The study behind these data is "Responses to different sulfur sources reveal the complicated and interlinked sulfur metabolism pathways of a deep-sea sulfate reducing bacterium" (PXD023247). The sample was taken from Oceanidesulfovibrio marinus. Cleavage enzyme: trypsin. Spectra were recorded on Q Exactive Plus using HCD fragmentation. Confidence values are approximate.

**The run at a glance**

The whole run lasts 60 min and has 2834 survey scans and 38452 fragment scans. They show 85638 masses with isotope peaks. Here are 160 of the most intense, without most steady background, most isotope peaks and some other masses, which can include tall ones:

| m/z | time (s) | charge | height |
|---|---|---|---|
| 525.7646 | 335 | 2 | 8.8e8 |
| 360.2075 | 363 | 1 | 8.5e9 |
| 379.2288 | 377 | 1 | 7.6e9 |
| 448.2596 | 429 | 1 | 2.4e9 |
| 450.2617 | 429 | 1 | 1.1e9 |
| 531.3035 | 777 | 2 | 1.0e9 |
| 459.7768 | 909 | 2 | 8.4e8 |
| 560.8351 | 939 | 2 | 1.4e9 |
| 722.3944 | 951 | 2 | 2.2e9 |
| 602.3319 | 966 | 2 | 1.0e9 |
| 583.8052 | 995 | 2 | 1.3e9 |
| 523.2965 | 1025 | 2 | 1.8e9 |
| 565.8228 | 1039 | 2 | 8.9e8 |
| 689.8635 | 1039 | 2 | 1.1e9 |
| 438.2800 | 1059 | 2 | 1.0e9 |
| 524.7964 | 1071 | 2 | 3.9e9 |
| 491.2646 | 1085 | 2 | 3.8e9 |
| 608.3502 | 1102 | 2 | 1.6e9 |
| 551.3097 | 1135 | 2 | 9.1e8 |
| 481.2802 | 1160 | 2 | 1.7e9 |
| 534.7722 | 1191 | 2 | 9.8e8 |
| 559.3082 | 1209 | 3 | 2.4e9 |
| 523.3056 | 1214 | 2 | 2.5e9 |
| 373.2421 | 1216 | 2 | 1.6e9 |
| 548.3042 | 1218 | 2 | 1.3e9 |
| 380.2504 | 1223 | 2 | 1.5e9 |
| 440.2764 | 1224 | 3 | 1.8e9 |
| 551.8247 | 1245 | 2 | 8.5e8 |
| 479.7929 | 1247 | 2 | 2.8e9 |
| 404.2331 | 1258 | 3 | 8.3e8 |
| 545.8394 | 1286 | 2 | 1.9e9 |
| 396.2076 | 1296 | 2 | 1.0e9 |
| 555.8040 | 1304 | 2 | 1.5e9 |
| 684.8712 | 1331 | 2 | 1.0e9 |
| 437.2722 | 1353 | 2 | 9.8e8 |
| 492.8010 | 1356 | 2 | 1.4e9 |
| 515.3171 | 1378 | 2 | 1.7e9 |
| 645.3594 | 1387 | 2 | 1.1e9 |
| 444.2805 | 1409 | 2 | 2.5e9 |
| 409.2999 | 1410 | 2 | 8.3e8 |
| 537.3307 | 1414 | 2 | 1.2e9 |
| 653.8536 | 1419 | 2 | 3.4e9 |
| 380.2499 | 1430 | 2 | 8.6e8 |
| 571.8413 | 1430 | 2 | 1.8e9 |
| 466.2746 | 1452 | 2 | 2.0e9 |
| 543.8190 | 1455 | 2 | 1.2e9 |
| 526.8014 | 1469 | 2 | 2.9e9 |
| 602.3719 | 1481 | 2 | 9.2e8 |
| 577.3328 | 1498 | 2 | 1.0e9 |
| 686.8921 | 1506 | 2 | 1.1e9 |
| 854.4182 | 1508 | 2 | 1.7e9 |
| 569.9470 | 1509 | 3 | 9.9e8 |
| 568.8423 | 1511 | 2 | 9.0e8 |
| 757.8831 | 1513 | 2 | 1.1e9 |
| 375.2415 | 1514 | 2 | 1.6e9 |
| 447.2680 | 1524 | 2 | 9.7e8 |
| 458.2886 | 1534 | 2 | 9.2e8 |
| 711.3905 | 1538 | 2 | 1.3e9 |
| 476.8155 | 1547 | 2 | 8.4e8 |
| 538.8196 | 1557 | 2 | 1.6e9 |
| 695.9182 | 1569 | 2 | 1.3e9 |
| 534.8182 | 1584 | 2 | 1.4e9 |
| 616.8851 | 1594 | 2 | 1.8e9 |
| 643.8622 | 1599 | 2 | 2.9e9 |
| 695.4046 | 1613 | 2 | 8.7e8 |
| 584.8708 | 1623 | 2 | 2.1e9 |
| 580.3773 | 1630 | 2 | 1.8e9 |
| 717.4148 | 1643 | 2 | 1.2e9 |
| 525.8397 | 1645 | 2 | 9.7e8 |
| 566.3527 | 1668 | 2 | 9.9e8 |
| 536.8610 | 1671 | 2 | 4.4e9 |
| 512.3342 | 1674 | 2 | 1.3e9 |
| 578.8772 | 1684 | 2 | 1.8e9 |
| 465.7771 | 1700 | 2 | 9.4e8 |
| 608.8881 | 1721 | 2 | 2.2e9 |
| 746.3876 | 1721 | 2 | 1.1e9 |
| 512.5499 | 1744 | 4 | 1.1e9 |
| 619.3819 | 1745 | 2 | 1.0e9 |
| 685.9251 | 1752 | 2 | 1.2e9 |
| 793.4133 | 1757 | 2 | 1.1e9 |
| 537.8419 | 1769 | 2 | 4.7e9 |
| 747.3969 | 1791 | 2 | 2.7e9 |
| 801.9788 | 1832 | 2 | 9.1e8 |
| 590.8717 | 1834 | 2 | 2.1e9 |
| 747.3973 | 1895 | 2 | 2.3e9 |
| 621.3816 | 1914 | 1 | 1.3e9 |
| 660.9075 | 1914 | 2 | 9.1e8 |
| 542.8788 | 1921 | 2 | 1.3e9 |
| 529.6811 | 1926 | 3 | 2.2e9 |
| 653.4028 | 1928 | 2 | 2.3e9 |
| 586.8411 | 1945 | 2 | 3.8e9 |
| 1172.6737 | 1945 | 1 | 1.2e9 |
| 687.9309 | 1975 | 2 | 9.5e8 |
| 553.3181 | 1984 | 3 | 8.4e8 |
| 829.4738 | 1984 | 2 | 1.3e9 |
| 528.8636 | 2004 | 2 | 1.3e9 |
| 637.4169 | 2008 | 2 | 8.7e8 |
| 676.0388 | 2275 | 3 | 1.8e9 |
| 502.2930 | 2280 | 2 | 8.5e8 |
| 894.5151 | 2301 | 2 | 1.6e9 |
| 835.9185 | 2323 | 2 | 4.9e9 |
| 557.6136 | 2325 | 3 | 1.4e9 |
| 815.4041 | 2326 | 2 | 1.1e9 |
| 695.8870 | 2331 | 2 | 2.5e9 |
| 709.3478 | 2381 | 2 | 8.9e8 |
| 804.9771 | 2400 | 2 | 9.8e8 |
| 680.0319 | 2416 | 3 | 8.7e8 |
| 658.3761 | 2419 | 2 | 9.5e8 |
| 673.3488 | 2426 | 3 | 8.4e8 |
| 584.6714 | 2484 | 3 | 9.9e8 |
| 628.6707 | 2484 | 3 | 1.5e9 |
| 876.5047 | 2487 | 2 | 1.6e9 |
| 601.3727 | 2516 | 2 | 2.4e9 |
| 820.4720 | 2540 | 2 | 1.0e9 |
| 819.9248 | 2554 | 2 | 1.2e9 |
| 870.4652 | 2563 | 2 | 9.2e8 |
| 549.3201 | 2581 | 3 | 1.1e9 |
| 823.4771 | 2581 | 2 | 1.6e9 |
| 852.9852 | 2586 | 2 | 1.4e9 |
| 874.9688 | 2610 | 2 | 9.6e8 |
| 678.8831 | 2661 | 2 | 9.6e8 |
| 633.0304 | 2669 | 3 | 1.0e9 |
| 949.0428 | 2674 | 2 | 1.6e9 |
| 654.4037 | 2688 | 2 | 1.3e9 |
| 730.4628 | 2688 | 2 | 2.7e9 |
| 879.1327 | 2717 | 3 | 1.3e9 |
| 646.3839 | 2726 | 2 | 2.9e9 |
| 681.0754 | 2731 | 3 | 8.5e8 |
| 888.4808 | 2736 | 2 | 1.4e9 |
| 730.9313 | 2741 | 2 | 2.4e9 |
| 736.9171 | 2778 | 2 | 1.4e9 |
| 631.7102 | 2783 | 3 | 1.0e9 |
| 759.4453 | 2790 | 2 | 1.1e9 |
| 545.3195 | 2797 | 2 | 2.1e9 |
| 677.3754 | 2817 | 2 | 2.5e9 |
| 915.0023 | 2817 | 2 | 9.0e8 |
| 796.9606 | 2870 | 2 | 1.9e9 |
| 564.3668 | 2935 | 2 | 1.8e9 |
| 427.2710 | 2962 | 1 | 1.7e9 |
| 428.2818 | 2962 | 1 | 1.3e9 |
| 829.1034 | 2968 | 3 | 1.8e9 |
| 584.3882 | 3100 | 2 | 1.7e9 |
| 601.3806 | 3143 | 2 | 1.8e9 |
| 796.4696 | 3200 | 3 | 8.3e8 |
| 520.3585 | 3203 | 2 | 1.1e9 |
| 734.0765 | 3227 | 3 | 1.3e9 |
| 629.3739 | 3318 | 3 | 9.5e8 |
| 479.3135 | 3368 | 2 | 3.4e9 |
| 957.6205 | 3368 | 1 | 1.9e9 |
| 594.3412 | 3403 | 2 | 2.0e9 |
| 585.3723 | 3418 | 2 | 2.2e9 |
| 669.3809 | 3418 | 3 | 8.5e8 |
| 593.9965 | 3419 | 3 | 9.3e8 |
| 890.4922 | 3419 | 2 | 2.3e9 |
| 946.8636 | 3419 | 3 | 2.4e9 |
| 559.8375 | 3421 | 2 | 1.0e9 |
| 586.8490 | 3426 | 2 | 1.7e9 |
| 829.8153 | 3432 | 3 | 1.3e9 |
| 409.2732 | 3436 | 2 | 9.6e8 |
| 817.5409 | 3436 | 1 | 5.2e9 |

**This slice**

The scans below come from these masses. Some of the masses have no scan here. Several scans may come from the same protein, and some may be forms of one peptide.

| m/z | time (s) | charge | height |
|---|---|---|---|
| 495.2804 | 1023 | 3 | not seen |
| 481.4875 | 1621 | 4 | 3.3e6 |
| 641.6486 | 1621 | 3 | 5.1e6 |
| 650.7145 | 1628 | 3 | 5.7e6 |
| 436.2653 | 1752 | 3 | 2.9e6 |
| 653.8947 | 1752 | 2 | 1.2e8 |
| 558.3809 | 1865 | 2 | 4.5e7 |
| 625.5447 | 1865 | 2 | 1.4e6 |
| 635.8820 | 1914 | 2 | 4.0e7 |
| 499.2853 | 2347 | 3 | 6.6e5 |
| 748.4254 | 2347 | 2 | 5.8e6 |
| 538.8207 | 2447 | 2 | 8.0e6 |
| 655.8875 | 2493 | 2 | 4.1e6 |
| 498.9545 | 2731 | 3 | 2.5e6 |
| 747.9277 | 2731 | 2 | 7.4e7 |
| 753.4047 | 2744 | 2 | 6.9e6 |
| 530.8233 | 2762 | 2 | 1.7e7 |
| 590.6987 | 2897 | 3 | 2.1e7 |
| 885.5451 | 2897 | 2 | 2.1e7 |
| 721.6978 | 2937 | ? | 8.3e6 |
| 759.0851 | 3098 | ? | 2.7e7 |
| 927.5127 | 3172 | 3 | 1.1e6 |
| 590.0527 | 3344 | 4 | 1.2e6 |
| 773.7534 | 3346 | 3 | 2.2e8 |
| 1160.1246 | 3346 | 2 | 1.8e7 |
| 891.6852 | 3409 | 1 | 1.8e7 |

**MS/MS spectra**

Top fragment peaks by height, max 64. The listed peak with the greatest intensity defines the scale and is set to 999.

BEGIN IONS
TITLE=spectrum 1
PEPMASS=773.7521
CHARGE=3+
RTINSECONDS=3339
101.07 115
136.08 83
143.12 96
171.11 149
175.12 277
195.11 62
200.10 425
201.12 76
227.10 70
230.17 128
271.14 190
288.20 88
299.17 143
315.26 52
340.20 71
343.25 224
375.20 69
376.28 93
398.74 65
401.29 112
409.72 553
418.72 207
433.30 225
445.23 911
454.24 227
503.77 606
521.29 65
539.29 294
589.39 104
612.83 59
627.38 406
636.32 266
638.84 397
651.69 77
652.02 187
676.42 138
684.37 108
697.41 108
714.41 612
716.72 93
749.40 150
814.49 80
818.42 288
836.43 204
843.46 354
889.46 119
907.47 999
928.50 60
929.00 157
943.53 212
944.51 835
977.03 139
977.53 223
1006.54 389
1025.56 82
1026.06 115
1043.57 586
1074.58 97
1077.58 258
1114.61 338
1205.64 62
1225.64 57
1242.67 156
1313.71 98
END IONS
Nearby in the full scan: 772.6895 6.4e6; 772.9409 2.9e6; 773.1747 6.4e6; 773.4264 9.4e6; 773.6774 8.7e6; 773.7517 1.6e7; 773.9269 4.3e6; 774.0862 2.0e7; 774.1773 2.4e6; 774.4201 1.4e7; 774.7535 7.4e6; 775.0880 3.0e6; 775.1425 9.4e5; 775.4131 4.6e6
Ion assignments: 101.07 (Imm-Q), 136.08 (Imm-Y), 143.12 (internal AV-CO), 171.11 (internal AV), 175.12 (y1+), 200.10 (internal AQ), 201.12 (internal LS), 227.10 (internal PE), 230.17 (cleaved tag), 271.14 (internal AQA), 288.20 (y2+), 299.17 (internal VAQ), 401.29 (y3+), 521.29 (b3+), 612.83 (y11-H2O++), 627.38 (y5+), 636.32 (b4+), 714.41 (y6+), 749.40 (b5+), 818.42 (b6-H2O+), 836.43 (b6+), 843.46 (y7+), 889.46 (b7-H2O+), 907.47 (b7+), 944.51 (y8+), 1006.54 (b8+), 1025.56 (y9-H2O+), 1043.57 (y9+), 1077.58 (b9+), 1114.61 (y10+), 1205.64 (b10+), 1225.64 (y11-NH3+), 1242.67 (y11+), 1313.71 (y12+)
Top hit: (tmt)-YGADLSAVAQAVTESPELLR (confidence 0.99)
From: ATP synthase subunit delta (atpH, A0ABX6NIG0)

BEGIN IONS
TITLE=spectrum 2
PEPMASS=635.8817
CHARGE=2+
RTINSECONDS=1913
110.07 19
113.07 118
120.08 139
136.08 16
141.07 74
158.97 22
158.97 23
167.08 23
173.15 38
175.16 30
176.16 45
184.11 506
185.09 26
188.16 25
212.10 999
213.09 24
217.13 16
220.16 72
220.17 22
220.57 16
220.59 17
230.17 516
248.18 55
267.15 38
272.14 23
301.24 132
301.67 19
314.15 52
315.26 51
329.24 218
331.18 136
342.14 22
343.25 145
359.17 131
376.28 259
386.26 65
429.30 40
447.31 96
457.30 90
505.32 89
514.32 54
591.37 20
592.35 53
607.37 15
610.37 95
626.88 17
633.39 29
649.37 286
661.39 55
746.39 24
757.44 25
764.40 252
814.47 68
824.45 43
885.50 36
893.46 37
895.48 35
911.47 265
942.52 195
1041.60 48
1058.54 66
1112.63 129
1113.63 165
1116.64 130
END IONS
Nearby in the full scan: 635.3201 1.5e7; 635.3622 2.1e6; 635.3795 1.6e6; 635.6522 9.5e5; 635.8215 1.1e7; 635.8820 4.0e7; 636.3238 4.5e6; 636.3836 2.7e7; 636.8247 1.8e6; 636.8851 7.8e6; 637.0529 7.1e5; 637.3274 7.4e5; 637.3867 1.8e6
Ion assignments: 120.08 (Imm-F), 136.08 (Imm-Y), 230.17 (cleaved tag), 301.24 (a1+), 329.24 (b1+), 376.28 (y1+), 386.26 (b2+), 429.30 (a3+), 447.31 (y2+), 457.30 (b3+), 514.32 (b4+), 610.37 (y3+), 626.88 (precursor-H2O++), 633.39 (a5+), 661.39 (b5+), 757.44 (y4+), 814.47 (y5+), 824.45 (b6+), 885.50 (y6+), 895.48 (b7+), 942.52 (y7+)
Top hit: (tmt)-VGAGFYAK(tmt) (confidence 0.99)
From: Signal recognition particle receptor FtsY (ftsY, A0ABX6NIW8)

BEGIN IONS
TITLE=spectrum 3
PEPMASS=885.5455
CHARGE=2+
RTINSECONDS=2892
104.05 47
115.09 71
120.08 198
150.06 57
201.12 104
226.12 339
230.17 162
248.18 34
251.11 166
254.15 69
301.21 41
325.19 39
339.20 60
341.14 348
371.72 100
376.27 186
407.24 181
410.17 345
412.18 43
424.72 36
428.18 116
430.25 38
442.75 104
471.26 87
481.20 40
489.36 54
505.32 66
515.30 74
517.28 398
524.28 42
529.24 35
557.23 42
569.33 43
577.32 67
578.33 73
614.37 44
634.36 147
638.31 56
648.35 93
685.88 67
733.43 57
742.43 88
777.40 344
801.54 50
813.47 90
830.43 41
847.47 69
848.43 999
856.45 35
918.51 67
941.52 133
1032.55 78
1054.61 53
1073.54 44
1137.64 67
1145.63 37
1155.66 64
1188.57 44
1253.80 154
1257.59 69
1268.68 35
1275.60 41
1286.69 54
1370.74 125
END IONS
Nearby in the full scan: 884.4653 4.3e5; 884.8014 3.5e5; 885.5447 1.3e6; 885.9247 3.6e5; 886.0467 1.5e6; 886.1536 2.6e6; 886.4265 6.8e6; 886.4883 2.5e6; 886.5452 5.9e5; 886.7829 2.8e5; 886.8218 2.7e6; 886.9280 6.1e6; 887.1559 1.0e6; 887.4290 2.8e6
Ion assignments: 230.17 (cleaved tag), 301.21 (b1+), 376.27 (y1+), 489.36 (y2+), 517.28 (b3+), 801.54 (y6+), 856.45 (b6+), 1253.80 (y10+)
Top hit: (tmt)-ATDPEILGGVVLK(tmt) (confidence 0.70)
From: ATP synthase subunit delta (atpH, A0ABX6NIG0), if the peptide is right

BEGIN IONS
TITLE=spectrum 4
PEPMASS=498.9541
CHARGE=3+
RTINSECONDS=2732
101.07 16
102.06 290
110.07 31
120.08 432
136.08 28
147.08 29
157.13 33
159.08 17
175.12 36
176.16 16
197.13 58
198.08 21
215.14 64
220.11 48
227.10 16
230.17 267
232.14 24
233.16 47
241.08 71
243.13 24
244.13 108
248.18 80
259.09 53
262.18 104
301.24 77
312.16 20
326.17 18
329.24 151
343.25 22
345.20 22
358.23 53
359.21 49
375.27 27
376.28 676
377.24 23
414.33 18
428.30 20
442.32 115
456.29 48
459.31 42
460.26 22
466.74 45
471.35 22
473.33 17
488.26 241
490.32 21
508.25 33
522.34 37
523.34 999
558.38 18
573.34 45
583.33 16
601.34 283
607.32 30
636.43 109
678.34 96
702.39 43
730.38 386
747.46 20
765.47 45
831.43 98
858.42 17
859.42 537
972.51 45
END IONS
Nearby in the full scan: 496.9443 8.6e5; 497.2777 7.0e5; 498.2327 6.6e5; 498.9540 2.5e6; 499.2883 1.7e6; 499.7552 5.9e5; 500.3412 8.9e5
Ion assignments: 102.06 (Imm-E), 120.08 (Imm-F), 215.14 (internal EL-CO), 230.17 (cleaved tag), 241.08 (internal EE-H2O), 243.13 (internal EL), 259.09 (internal EE), 262.18 (y2++), 359.21 (b1+), 376.28 (y1+), 460.26 (a2+), 488.26 (b2+), 523.34 (y2+), 573.34 (a3+), 583.33 (b3-H2O+), 601.34 (b3+), 636.43 (y3+), 702.39 (a4+), 730.38 (b4+), 747.46 (y4-H2O+), 765.47 (y4+), 831.43 (a5+), 859.42 (b5+), 972.51 (b6+)
Top hit: (tmt)-EELEEIFK(tmt) (confidence 0.99)
From: Signal recognition particle receptor FtsY (ftsY, A0ABX6NIW8)

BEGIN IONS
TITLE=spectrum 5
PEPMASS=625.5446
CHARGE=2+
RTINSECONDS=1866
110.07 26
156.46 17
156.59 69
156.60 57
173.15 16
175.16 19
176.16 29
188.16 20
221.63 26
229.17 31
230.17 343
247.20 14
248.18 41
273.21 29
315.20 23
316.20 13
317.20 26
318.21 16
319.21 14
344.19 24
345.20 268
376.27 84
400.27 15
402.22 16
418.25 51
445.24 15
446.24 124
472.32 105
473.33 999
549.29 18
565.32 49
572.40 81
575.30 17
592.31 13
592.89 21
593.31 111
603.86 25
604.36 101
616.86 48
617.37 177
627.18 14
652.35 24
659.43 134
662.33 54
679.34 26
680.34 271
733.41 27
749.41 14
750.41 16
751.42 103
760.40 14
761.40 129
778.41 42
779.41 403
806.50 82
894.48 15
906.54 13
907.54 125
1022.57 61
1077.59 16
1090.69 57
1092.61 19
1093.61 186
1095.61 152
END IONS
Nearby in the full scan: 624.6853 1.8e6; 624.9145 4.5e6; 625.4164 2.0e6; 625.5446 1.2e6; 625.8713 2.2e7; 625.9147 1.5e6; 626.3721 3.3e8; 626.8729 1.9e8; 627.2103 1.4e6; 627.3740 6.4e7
Ion assignments: -
Top hit: unidentified
A peptide near this m/z would explain some peaks: (tmt)-DTFSVPK(tmt)/2 at m/z 626.37, with 376.27 (y1+), 446.24 (b2+), 473.33 (y2+), 572.40 (y3+), 593.31 (b3+), 659.43 (y4+), 680.34 (b4+), 779.41 (b5+), 806.50 (y5+), 907.54 (y6+)

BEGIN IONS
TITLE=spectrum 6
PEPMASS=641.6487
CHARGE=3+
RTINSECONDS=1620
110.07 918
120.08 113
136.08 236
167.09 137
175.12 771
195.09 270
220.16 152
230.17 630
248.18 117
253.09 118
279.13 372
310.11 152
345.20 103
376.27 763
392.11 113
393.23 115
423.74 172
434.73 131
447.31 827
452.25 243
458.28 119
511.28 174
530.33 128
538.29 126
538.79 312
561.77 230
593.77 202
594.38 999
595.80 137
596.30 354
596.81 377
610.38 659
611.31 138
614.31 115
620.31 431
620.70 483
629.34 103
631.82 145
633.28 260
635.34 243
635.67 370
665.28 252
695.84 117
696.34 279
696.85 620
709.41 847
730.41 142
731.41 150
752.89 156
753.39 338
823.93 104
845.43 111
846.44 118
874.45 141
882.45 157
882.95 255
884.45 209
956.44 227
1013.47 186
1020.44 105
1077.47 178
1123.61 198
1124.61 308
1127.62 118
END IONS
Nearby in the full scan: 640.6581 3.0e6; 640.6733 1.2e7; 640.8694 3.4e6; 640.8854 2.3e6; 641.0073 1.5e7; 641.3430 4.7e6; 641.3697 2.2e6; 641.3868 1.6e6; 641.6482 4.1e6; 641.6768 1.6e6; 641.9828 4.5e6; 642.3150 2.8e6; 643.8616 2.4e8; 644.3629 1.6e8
Ion assignments: 110.07 (Imm-H), 120.08 (Imm-F), 230.17 (cleaved tag), 310.11 (internal DGH), 376.27 (y1+), 392.11 (b3+), 423.74 (y5++), 447.31 (y2+), 452.25 (y6++), 511.28 (y11+++), 594.38 (y3+), 620.31 (precursor-CH4SO+++), 631.82 (y9++), 665.28 (b11++), 709.41 (y4+), 823.93 (y12++), 956.44 (b8-CH4SO+), 1013.47 (b9-CH4SO+), 1020.44 (b8+), 1077.47 (b9+)
Top hit: M(ox)EDLRPFDGHDFAK(tmt) (confidence 0.99)
From: Signal recognition particle receptor FtsY (ftsY, A0ABX6NIW8)

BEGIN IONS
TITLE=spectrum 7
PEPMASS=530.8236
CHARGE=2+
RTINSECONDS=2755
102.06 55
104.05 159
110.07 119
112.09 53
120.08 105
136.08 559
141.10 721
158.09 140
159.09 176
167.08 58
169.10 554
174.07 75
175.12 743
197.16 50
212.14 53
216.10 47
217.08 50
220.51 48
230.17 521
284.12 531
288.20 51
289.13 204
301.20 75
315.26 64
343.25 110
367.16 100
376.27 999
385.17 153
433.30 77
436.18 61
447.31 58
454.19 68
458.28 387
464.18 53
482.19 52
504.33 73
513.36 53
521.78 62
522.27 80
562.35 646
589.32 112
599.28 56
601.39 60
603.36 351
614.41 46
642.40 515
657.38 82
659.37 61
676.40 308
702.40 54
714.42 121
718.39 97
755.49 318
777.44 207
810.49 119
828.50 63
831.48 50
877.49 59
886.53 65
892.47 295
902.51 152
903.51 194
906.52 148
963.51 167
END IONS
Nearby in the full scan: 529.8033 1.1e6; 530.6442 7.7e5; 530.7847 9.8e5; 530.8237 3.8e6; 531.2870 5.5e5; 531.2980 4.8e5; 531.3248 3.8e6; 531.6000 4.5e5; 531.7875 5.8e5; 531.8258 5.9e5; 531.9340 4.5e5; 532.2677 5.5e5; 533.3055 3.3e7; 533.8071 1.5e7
Ion assignments: 104.05 (Imm-M), 112.09 (Imm-R-NH3), 158.09 (y1-NH3+), 175.12 (y1+), 230.17 (cleaved tag), 289.13 (y2-NH3+), 315.26 (a1+), 343.25 (b1+), 458.28 (b2+), 603.36 (y5+), 614.41 (a4+), 642.40 (b4+), 718.39 (y6+), 755.49 (b5+), 886.53 (b6+)
Top hit: (tmt)-LDALLMR (confidence 0.95)
From: ABC transporter permease (DQK91_19545, A0A6P1ZDL3)

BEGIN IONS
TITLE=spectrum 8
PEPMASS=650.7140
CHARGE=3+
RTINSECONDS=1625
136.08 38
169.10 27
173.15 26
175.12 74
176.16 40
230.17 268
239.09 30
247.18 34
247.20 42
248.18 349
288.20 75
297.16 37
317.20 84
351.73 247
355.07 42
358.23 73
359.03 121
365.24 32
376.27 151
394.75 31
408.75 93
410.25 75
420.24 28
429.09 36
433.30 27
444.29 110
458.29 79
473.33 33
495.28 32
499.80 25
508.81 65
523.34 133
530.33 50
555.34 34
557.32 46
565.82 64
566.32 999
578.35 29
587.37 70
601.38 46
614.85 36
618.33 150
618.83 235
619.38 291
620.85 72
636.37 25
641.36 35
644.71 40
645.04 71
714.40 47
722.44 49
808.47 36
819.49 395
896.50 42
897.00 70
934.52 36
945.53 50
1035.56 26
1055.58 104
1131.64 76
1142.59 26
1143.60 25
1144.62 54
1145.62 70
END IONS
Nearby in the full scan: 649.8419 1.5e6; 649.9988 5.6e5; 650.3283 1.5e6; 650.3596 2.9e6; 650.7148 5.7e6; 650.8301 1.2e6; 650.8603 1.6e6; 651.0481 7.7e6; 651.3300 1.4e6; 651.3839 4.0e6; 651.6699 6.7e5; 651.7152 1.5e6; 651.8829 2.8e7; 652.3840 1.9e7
Ion assignments: 169.10 (internal PA), 230.17 (cleaved tag), 297.16 (internal PAQ), 351.73 (b2++), 376.27 (y1+), 408.75 (b3++), 410.25 (y5++), 458.29 (b4++), 499.80 (b5-H2O++), 508.81 (b5++), 523.34 (y2+), 557.32 (b6-H2O++), 566.32 (b6++), 614.85 (b7++), 641.36 (b8-H2O++), 644.71 (precursor-H2O+++), 645.04 (precursor-NH3+++), 714.40 (b9++), 722.44 (y4+), 819.49 (y5+), 934.52 (y6+), 1035.56 (y7+), 1131.64 (b6+)
Top hit: (tmt)-K(tmt)N(deam)NVTDPAQFK(tmt) (confidence 0.95)
From: Signal recognition particle receptor FtsY (ftsY, A0ABX6NIW8)

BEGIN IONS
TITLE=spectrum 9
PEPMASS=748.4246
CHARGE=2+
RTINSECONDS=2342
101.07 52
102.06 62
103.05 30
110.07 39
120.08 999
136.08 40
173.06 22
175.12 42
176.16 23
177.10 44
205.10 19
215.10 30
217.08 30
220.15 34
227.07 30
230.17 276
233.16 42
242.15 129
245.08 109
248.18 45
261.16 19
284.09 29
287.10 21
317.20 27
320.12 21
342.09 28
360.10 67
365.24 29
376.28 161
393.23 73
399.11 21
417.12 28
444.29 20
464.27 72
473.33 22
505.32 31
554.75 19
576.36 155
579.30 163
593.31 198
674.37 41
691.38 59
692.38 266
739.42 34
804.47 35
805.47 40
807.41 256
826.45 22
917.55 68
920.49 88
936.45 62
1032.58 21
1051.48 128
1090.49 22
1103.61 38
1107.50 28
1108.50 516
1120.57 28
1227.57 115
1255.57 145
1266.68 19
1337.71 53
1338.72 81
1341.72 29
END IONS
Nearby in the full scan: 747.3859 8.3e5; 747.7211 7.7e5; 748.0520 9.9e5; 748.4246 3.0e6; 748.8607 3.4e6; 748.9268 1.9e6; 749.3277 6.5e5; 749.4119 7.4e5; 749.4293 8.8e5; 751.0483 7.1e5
Ion assignments: 102.06 (Imm-E), 136.08 (Imm-Y), 230.17 (cleaved tag), 365.24 (a1+), 376.28 (y1+), 393.23 (b1+), 464.27 (b2+), 505.32 (y2+), 576.36 (y3+), 579.30 (b3+), 674.37 (b4-H2O+), 691.38 (y4+), 692.38 (b4+), 739.42 (precursor-H2O++), 804.47 (y5+), 805.47 (b5+), 917.55 (y6+), 920.49 (b6+), 1032.58 (y7+), 1103.61 (y8+), 1120.57 (b8+)
Top hit: (tmt)-YADLLDAEK(tmt) (confidence 0.99)
From: ATP synthase subunit delta (atpH, A0ABX6NIG0)

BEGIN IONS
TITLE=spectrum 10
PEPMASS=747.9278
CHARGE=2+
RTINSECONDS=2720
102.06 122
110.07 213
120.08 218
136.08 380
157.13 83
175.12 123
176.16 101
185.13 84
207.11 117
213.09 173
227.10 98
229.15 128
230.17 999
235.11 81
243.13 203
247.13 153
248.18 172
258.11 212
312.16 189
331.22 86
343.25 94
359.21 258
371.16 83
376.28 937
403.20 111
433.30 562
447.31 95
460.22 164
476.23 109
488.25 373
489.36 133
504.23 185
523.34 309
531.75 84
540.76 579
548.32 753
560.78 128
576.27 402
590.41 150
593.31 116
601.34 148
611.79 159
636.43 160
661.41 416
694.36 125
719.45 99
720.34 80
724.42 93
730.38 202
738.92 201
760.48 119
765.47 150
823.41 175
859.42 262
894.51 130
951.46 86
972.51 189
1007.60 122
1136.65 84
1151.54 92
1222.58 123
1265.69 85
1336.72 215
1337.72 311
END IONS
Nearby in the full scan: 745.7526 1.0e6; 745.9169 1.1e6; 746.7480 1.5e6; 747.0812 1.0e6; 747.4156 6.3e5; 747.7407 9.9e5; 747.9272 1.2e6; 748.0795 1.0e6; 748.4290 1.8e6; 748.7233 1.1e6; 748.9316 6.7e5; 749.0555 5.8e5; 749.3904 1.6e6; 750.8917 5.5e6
Same neutral mass as scan 4, at another charge and at about the same time. The peaks in common include that scan's b3+, b4+, b5+, b6+, y1+, y2+, y3+ and y4+.
Ion assignments: 102.06 (Imm-E), 120.08 (Imm-F), 230.17 (cleaved tag), 331.22 (a1+), 359.21 (b1+), 376.28 (y1+), 488.25 (b2+), 523.34 (y2+), 601.34 (b3+), 636.43 (y3+), 730.38 (b4+), 738.92 (precursor-H2O++), 765.47 (y4+), 859.42 (b5+), 894.51 (y5+), 972.51 (b6+), 1007.60 (y6+), 1136.65 (y7+)
Top hit: (tmt)-EELEEIFK(tmt) (confidence 0.99)
From: Signal recognition particle receptor FtsY (ftsY, A0ABX6NIW8)

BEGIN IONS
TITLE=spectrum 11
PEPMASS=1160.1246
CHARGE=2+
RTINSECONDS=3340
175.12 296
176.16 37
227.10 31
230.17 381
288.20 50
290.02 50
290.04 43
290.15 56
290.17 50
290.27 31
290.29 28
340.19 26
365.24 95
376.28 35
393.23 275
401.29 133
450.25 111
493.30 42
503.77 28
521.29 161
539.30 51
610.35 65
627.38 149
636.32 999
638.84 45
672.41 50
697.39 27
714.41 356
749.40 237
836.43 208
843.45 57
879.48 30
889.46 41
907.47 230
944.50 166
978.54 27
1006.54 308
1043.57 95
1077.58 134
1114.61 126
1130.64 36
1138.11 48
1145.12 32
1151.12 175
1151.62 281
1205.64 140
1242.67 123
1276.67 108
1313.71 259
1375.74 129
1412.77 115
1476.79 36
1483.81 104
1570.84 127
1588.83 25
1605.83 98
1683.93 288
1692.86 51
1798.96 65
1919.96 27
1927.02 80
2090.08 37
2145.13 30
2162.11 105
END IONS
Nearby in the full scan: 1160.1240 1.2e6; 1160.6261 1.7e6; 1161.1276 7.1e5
Same neutral mass as scan 1, at another charge and at about the same time. The peaks in common include that scan's y5+, y6+, y7+, y8+, y9+, y10+, y11+ and y12+.
Ion assignments: 175.12 (y1+), 227.10 (internal PE), 230.17 (cleaved tag), 288.20 (y2+), 340.19 (internal PEL), 365.24 (a1+), 393.23 (b1+), 401.29 (y3+), 450.25 (b2+), 493.30 (a3+), 521.29 (b3+), 610.35 (y5-NH3+), 627.38 (y5+), 636.32 (b4+), 697.39 (y6-NH3+), 714.41 (y6+), 749.40 (b5+), 836.43 (b6+), 843.45 (y7+), 879.48 (a7+), 889.46 (b7-H2O+), 907.47 (b7+), 944.50 (y8+), 978.54 (a8+), 1006.54 (b8+), 1043.57 (y9+), 1077.58 (b9+), 1114.61 (y10+), 1151.12 (precursor-H2O++), 1151.62 (precursor-NH3++), 1205.64 (b10+), 1242.67 (y11+), 1276.67 (b11+), 1313.71 (y12+), 1375.74 (b12+), 1412.77 (y13+), 1476.79 (b13+), 1483.81 (y14+), 1570.84 (y15+), 1605.83 (b14+), 1683.93 (y16+), 1692.86 (b15+), 1798.96 (y17+), 1927.02 (y19+), 2145.13 (b19+)
Top hit: (tmt)-YGADLSAVAQAVTESPELLR (confidence 0.99)
From: ATP synthase subunit delta (atpH, A0ABX6NIG0)

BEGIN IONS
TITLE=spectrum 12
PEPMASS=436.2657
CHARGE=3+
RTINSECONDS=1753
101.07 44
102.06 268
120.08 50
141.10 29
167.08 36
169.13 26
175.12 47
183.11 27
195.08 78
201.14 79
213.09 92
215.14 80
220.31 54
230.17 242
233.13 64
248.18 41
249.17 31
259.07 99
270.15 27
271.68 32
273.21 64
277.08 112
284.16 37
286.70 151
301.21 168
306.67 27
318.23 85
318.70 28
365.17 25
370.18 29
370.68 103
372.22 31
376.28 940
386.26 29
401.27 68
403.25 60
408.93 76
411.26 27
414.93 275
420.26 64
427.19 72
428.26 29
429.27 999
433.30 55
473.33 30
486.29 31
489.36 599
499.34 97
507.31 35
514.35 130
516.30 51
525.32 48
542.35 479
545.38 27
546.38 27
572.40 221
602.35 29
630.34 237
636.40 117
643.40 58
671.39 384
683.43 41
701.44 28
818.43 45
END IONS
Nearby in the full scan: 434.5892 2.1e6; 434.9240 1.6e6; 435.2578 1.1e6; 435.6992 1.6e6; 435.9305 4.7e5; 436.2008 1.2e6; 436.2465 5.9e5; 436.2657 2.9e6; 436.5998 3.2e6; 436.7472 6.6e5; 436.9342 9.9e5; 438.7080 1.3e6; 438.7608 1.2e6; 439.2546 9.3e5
Ion assignments: 101.07 (Imm-Q), 102.06 (Imm-E), 230.17 (cleaved tag), 259.07 (internal EM(ox)-H2O), 273.21 (a1+), 277.08 (internal EM(ox)), 286.70 (y3-CH4SO++), 301.21 (b1+), 318.70 (y3++), 376.28 (y1+), 401.27 (a2+), 411.26 (b2-H2O+), 414.93 (precursor-CH4SO+++), 429.27 (b2+), 489.36 (y2+), 514.35 (a3+), 525.32 (b3-NH3+), 542.35 (b3+), 572.40 (y3-CH4SO+), 636.40 (y3+), 643.40 (a4+), 671.39 (b4+), 701.44 (y4-CH4SO+), 818.43 (b5+)
Top hit: (tmt)-AQLEM(ox)LK(tmt) (confidence 0.99)
From: ATP synthase subunit delta (atpH, A0ABX6NIG0)

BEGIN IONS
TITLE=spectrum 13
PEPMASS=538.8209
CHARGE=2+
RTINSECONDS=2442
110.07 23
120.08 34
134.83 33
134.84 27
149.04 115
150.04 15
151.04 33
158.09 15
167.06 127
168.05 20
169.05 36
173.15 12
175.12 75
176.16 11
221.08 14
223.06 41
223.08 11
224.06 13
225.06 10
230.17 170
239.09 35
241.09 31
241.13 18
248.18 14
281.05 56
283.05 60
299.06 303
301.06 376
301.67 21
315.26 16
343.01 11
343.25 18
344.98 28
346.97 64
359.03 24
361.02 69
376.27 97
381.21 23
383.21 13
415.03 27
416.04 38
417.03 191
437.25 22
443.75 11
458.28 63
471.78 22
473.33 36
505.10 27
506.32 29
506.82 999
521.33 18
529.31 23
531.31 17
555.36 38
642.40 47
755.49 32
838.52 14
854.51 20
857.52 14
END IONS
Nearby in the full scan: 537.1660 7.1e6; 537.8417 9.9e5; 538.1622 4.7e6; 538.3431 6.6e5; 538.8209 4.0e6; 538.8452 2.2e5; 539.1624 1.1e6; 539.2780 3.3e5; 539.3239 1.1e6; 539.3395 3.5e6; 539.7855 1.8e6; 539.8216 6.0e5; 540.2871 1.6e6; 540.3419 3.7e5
Against scan 7, the neutral mass is about 15.99 Da heavier. The peaks in common include scan 7's b1+, b2+, b4+, b5+ and y1+.
Ion assignments: 158.09 (y1-NH3+), 175.12 (y1+), 230.17 (cleaved tag), 301.67 (y5-NH3++), 315.26 (a1+), 343.25 (b1+), 458.28 (b2+), 506.82 (precursor-CH4SO++), 529.31 (b3+), 555.36 (y5-CH4SO+), 642.40 (b4+), 755.49 (b5+), 838.52 (b6-CH4SO+)
Top hit: (tmt)-LDALLM(ox)R (confidence 0.90)
From: ABC transporter permease (DQK91_19545, A0A6P1ZDL3)

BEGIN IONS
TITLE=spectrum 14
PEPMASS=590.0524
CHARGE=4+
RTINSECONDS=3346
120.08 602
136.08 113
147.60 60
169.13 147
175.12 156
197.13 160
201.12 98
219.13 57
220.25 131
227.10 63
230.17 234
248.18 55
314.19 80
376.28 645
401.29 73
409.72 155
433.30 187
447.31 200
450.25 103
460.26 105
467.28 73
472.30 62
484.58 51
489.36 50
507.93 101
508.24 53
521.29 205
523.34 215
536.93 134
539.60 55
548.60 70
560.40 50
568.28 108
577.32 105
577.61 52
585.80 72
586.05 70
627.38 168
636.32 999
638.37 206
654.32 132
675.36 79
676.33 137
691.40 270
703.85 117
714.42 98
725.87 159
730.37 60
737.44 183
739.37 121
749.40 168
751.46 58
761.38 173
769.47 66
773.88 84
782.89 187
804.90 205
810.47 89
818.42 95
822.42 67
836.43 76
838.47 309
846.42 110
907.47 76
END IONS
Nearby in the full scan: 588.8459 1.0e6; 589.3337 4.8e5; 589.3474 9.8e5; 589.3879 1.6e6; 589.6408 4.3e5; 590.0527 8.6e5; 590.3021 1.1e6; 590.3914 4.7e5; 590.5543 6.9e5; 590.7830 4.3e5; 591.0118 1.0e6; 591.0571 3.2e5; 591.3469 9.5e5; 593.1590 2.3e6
Compared with scan 11, the neutral mass is about 37.95 Da heavier. Recurring here: scan 11's b4+, b5+, b6+, b7+, y1+, y3+, y5+ and y6+.
Ion assignments: 136.08 (Imm-Y), 175.12 (y1+), 230.17 (cleaved tag), 314.19 (y5++), 401.29 (y3+), 450.25 (b2+), 521.29 (b3+), 585.80 (precursor-NH3++++), 586.05 (precursor-NH3++++ iso1), 627.38 (y5+), 636.32 (b4+), 676.33 (y12++), 714.42 (y6+), 725.87 (y13++), 749.40 (b5+), 761.38 (y14++), 804.90 (y15++), 818.42 (b6-H2O+), 836.43 (b6+), 907.47 (b7+)
Top hit: (tmt)-YGADLSAVAQAVTESPELLR + a calcium ion in place of two protons (+37.947 Da) (site open) (confidence 0.90)
From: ATP synthase subunit delta (atpH, A0ABX6NIG0)

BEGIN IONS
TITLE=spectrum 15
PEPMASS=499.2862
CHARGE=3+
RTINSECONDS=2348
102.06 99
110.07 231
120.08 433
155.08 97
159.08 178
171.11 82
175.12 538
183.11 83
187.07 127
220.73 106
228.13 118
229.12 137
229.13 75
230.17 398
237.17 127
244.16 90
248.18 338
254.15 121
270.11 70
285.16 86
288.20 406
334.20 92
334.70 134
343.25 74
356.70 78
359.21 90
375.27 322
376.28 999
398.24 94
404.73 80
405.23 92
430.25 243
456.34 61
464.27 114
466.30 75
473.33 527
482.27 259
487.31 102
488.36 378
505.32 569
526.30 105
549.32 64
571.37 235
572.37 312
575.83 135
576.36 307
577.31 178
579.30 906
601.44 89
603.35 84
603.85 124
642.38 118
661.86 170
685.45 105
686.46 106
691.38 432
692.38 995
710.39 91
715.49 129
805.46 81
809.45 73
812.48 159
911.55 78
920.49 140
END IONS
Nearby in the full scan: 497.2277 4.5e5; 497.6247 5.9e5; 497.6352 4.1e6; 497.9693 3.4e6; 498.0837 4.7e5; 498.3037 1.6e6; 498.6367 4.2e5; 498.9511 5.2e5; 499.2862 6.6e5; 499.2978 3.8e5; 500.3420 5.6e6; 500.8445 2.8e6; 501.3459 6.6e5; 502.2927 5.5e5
The same neutral mass as scan 9, in a different charge state and at about the same time. The peaks in common include scan 9's b3+, b4+, b5+, b6+, y1+, y2+, y3+ and y4+.
Ion assignments: 102.06 (Imm-E), 230.17 (cleaved tag), 244.16 (y2-H2O++), 376.28 (y1+), 464.27 (b2+), 487.31 (y2-H2O+), 505.32 (y2+), 576.36 (y3+), 579.30 (b3+), 691.38 (y4+), 692.38 (b4+), 805.46 (b5+), 920.49 (b6+)
Top hit: (tmt)-YADLLDAEK(tmt) (confidence 0.99)
From: ATP synthase subunit delta (atpH, A0ABX6NIG0)

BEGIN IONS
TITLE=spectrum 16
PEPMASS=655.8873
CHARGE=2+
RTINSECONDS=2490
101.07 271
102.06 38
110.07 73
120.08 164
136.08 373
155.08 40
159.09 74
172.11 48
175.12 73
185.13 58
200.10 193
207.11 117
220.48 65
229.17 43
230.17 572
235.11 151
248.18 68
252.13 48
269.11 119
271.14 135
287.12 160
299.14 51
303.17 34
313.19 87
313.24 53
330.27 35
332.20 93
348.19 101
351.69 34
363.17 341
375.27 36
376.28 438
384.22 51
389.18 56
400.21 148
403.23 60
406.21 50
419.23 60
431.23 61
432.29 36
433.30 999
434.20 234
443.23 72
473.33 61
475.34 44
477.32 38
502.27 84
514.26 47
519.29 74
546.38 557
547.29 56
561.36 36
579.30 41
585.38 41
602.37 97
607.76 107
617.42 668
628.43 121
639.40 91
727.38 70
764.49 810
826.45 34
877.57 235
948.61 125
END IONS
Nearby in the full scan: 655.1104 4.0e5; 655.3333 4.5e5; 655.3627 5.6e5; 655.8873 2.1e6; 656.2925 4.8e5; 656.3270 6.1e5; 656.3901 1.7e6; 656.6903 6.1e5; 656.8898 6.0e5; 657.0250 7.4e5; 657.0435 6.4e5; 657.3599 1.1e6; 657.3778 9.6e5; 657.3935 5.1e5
Ion assignments: 101.07 (Imm-Q), 120.08 (Imm-F), 136.08 (Imm-Y), 172.11 (internal AQ-CO), 185.13 (internal AL), 200.10 (internal AQ), 207.11 (a2+), 230.17 (cleaved tag), 235.11 (b2+), 271.14 (internal AQA), 313.19 (internal QAL), 332.20 (internal ALF), 363.17 (b3+), 376.28 (y1+), 384.22 (internal AQAL), 403.23 (internal ALFA), 406.21 (a4+), 433.30 (y2+), 434.20 (b4+), 519.29 (a5+), 546.38 (y3+), 547.29 (b5+), 617.42 (y4+), 764.49 (y5+), 877.57 (y6+), 948.61 (y7+)
Top hit: YAQALFALGK(tmt) (confidence 0.99)
From: ATP synthase subunit delta (atpH, A0ABX6NIG0)

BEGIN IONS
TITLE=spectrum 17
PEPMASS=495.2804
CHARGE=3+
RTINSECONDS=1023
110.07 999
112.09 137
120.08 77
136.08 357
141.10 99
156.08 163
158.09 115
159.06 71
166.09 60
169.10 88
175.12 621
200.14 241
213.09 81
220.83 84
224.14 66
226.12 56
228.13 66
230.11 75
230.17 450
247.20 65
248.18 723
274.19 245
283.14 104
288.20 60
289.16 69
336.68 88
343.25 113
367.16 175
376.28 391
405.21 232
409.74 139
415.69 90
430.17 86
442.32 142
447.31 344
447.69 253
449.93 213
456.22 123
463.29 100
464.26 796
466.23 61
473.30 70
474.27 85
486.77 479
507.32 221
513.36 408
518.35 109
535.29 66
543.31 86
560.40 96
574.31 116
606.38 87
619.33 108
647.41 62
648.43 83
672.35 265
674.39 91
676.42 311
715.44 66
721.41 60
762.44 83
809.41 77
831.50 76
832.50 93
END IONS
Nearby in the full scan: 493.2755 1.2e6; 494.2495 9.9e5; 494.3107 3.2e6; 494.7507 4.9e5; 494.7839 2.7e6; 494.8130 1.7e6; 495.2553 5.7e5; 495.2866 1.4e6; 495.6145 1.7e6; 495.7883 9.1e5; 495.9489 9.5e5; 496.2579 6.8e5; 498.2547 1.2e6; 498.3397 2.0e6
Ion assignments: -
Top hit: unidentified

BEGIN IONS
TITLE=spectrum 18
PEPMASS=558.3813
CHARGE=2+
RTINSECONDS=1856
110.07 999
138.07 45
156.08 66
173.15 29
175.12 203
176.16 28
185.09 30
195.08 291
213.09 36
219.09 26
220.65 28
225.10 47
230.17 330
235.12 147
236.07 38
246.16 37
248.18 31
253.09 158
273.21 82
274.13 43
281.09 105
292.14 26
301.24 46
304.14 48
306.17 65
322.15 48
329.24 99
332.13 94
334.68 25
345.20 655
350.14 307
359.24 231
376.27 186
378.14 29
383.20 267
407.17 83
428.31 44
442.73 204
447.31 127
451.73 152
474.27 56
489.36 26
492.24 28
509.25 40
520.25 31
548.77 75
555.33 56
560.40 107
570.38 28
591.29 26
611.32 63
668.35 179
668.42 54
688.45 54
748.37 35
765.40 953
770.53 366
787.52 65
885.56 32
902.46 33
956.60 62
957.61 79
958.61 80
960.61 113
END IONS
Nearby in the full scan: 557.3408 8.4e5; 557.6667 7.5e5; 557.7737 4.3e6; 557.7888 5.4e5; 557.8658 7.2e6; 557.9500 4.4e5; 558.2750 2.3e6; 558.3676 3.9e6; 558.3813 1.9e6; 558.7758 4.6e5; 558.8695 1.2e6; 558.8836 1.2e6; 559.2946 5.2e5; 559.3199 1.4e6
Ion assignments: 230.17 (cleaved tag), 301.24 (a1+), 329.24 (b1+), 376.27 (y1+), 428.31 (b2+), 489.36 (y2+), 560.40 (y3+), 688.45 (y5+), 787.52 (y6+)
Top hit: (tmt)-VVGAALK(tmt) (confidence 0.90)
From: Hydroxyacid dehydrogenase (E8L03_15975, A0ABX6NI82)

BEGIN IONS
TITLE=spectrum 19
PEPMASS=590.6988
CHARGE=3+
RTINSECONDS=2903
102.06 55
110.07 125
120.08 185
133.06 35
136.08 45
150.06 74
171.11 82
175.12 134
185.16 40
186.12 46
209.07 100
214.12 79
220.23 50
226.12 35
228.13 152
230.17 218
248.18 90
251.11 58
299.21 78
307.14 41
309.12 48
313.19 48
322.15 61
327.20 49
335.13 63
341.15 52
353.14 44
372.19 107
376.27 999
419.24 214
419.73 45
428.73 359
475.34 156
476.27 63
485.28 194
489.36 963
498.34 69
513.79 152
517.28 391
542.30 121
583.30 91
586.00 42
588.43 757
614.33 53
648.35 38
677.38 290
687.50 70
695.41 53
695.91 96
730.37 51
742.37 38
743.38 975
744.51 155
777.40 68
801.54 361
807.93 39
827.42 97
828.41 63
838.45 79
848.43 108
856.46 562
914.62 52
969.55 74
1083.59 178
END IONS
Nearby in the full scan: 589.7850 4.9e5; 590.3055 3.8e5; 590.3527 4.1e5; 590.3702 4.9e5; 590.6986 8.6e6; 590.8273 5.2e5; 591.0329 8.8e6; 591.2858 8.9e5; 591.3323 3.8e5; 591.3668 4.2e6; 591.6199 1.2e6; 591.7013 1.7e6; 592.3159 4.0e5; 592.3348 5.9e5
Ion assignments: 102.06 (Imm-E), 171.11 (internal LG), 214.12 (internal GGV), 228.13 (internal LGG), 230.17 (cleaved tag), 313.19 (internal GGVV), 327.20 (internal LGGV), 376.27 (y1+), 489.36 (y2+), 517.28 (b3+), 588.43 (y3+), 614.33 (b4+), 687.50 (y4+), 743.38 (b5+), 744.51 (y5+), 801.54 (y6+), 838.45 (b6-H2O+), 856.46 (b6+), 914.62 (y7+), 969.55 (b7+), 1083.59 (b9+)
Top hit: (tmt)-ATDPEILGGVVLK(tmt) (confidence 0.99)
From: ATP synthase subunit delta (atpH, A0ABX6NIG0)

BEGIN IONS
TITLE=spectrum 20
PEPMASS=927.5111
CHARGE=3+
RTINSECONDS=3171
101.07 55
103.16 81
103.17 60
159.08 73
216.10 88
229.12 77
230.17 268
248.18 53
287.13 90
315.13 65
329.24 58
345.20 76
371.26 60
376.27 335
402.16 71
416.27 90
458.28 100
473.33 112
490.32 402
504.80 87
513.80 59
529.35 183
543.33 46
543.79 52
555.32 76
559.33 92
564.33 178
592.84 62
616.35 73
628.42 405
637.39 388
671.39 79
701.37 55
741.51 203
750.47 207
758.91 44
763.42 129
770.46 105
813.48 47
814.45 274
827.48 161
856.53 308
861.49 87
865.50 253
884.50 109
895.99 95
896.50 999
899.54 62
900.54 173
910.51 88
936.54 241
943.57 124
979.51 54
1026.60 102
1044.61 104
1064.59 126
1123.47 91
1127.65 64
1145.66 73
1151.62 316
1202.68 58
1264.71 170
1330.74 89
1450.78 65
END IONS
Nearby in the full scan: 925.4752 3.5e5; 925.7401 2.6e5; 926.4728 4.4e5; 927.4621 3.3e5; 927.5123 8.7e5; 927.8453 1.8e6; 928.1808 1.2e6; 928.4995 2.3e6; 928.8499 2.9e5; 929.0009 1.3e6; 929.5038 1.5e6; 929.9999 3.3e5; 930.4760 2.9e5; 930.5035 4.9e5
Ion assignments: 101.07 (Imm-Q), 159.08 (internal TG), 216.10 (internal SQ), 229.12 (internal LD), 230.17 (cleaved tag), 287.13 (internal TGQ), 315.13 (internal QN(deam)A), 376.27 (y1+), 402.16 (internal TGQN(deam)), 416.27 (b2+), 490.32 (y2+), 529.35 (b3+), 628.42 (b4+), 637.39 (y3+), 741.51 (b5+), 750.47 (y4+), 856.53 (b6+), 865.50 (y5+), 936.54 (y6+), 943.57 (b7+), 1026.60 (b8-H2O+), 1044.61 (b8+), 1064.59 (y7+), 1127.65 (b9-H2O+), 1145.66 (b9+), 1151.62 (y8+), 1202.68 (b10+), 1264.71 (y9+), 1330.74 (b11+), 1450.78 (y11+)
Top hit: (tmt)-SVLVLDSTTGQN(deam)ALSQADLFNK(tmt) (confidence 0.85)
From: Signal recognition particle receptor FtsY (ftsY, A0ABX6NIW8)

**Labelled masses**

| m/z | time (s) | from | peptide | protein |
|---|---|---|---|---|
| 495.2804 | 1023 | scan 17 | unknown | - |
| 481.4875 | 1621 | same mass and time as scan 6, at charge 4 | M(ox)EDLRPFDGHDFAK(tmt) | ftsY |
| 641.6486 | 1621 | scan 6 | M(ox)EDLRPFDGHDFAK(tmt) | ftsY |
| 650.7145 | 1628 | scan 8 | (tmt)-K(tmt)N(deam)NVTDPAQFK(tmt) | ftsY |
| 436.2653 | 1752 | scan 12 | (tmt)-AQLEM(ox)LK(tmt) | atpH |
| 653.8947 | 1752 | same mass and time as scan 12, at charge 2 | (tmt)-AQLEM(ox)LK(tmt) | atpH |
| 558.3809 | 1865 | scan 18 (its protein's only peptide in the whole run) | (tmt)-VVGAALK(tmt) | Hydroxyacid dehydrogenase (A0ABX6NI82) (rests on one peptide) |
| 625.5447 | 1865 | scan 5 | unknown | - |
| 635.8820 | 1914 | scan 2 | (tmt)-VGAGFYAK(tmt) | ftsY |
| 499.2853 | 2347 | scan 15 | (tmt)-YADLLDAEK(tmt) | atpH |
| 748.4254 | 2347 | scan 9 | (tmt)-YADLLDAEK(tmt) | atpH |
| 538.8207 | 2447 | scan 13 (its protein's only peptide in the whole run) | (tmt)-LDALLM(ox)R | ABC transporter permease (A0A6P1ZDL3) (rests on one peptide) |
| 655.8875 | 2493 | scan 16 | YAQALFALGK(tmt) | atpH |
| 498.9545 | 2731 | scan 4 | (tmt)-EELEEIFK(tmt) | ftsY |
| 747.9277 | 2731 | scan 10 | (tmt)-EELEEIFK(tmt) | ftsY |
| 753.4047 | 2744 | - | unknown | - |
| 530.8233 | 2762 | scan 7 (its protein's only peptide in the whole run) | (tmt)-LDALLMR | ABC transporter permease (A0A6P1ZDL3) (rests on one peptide) |
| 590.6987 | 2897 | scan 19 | (tmt)-ATDPEILGGVVLK(tmt) | atpH |
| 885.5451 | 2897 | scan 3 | (tmt)-ATDPEILGGVVLK(tmt) (uncertain) | atpH, if the peptide is right |
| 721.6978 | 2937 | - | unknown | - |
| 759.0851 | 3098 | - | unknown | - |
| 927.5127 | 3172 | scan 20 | (tmt)-SVLVLDSTTGQN(deam)ALSQADLFNK(tmt) | ftsY |
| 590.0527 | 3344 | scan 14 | (tmt)-YGADLSAVAQAVTESPELLR and a calcium ion in place of two protons (+37.947 Da), position not fixed by the fragments | atpH |
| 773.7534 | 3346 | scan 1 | (tmt)-YGADLSAVAQAVTESPELLR | atpH |
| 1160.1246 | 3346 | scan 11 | (tmt)-YGADLSAVAQAVTESPELLR | atpH |
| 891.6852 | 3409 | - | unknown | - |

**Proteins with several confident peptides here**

- Scans 1, 9, 11, 12, 14, 15, 16 and 19: 5 peptides of ATP synthase subunit delta (atpH, A0ABX6NIG0). These scans cover residues 10-19, 29-48, 100-108, 146-158 and 170-176 of its 183 residues. Scan 3 may belong here too.
- Scans 2, 4, 6, 8, 10 and 20: 5 peptides of Signal recognition particle receptor FtsY (ftsY, A0ABX6NIW8). These scans cover residues 255-265, 270-277, 342-349, 410-431 and 472-485 of its 489 residues.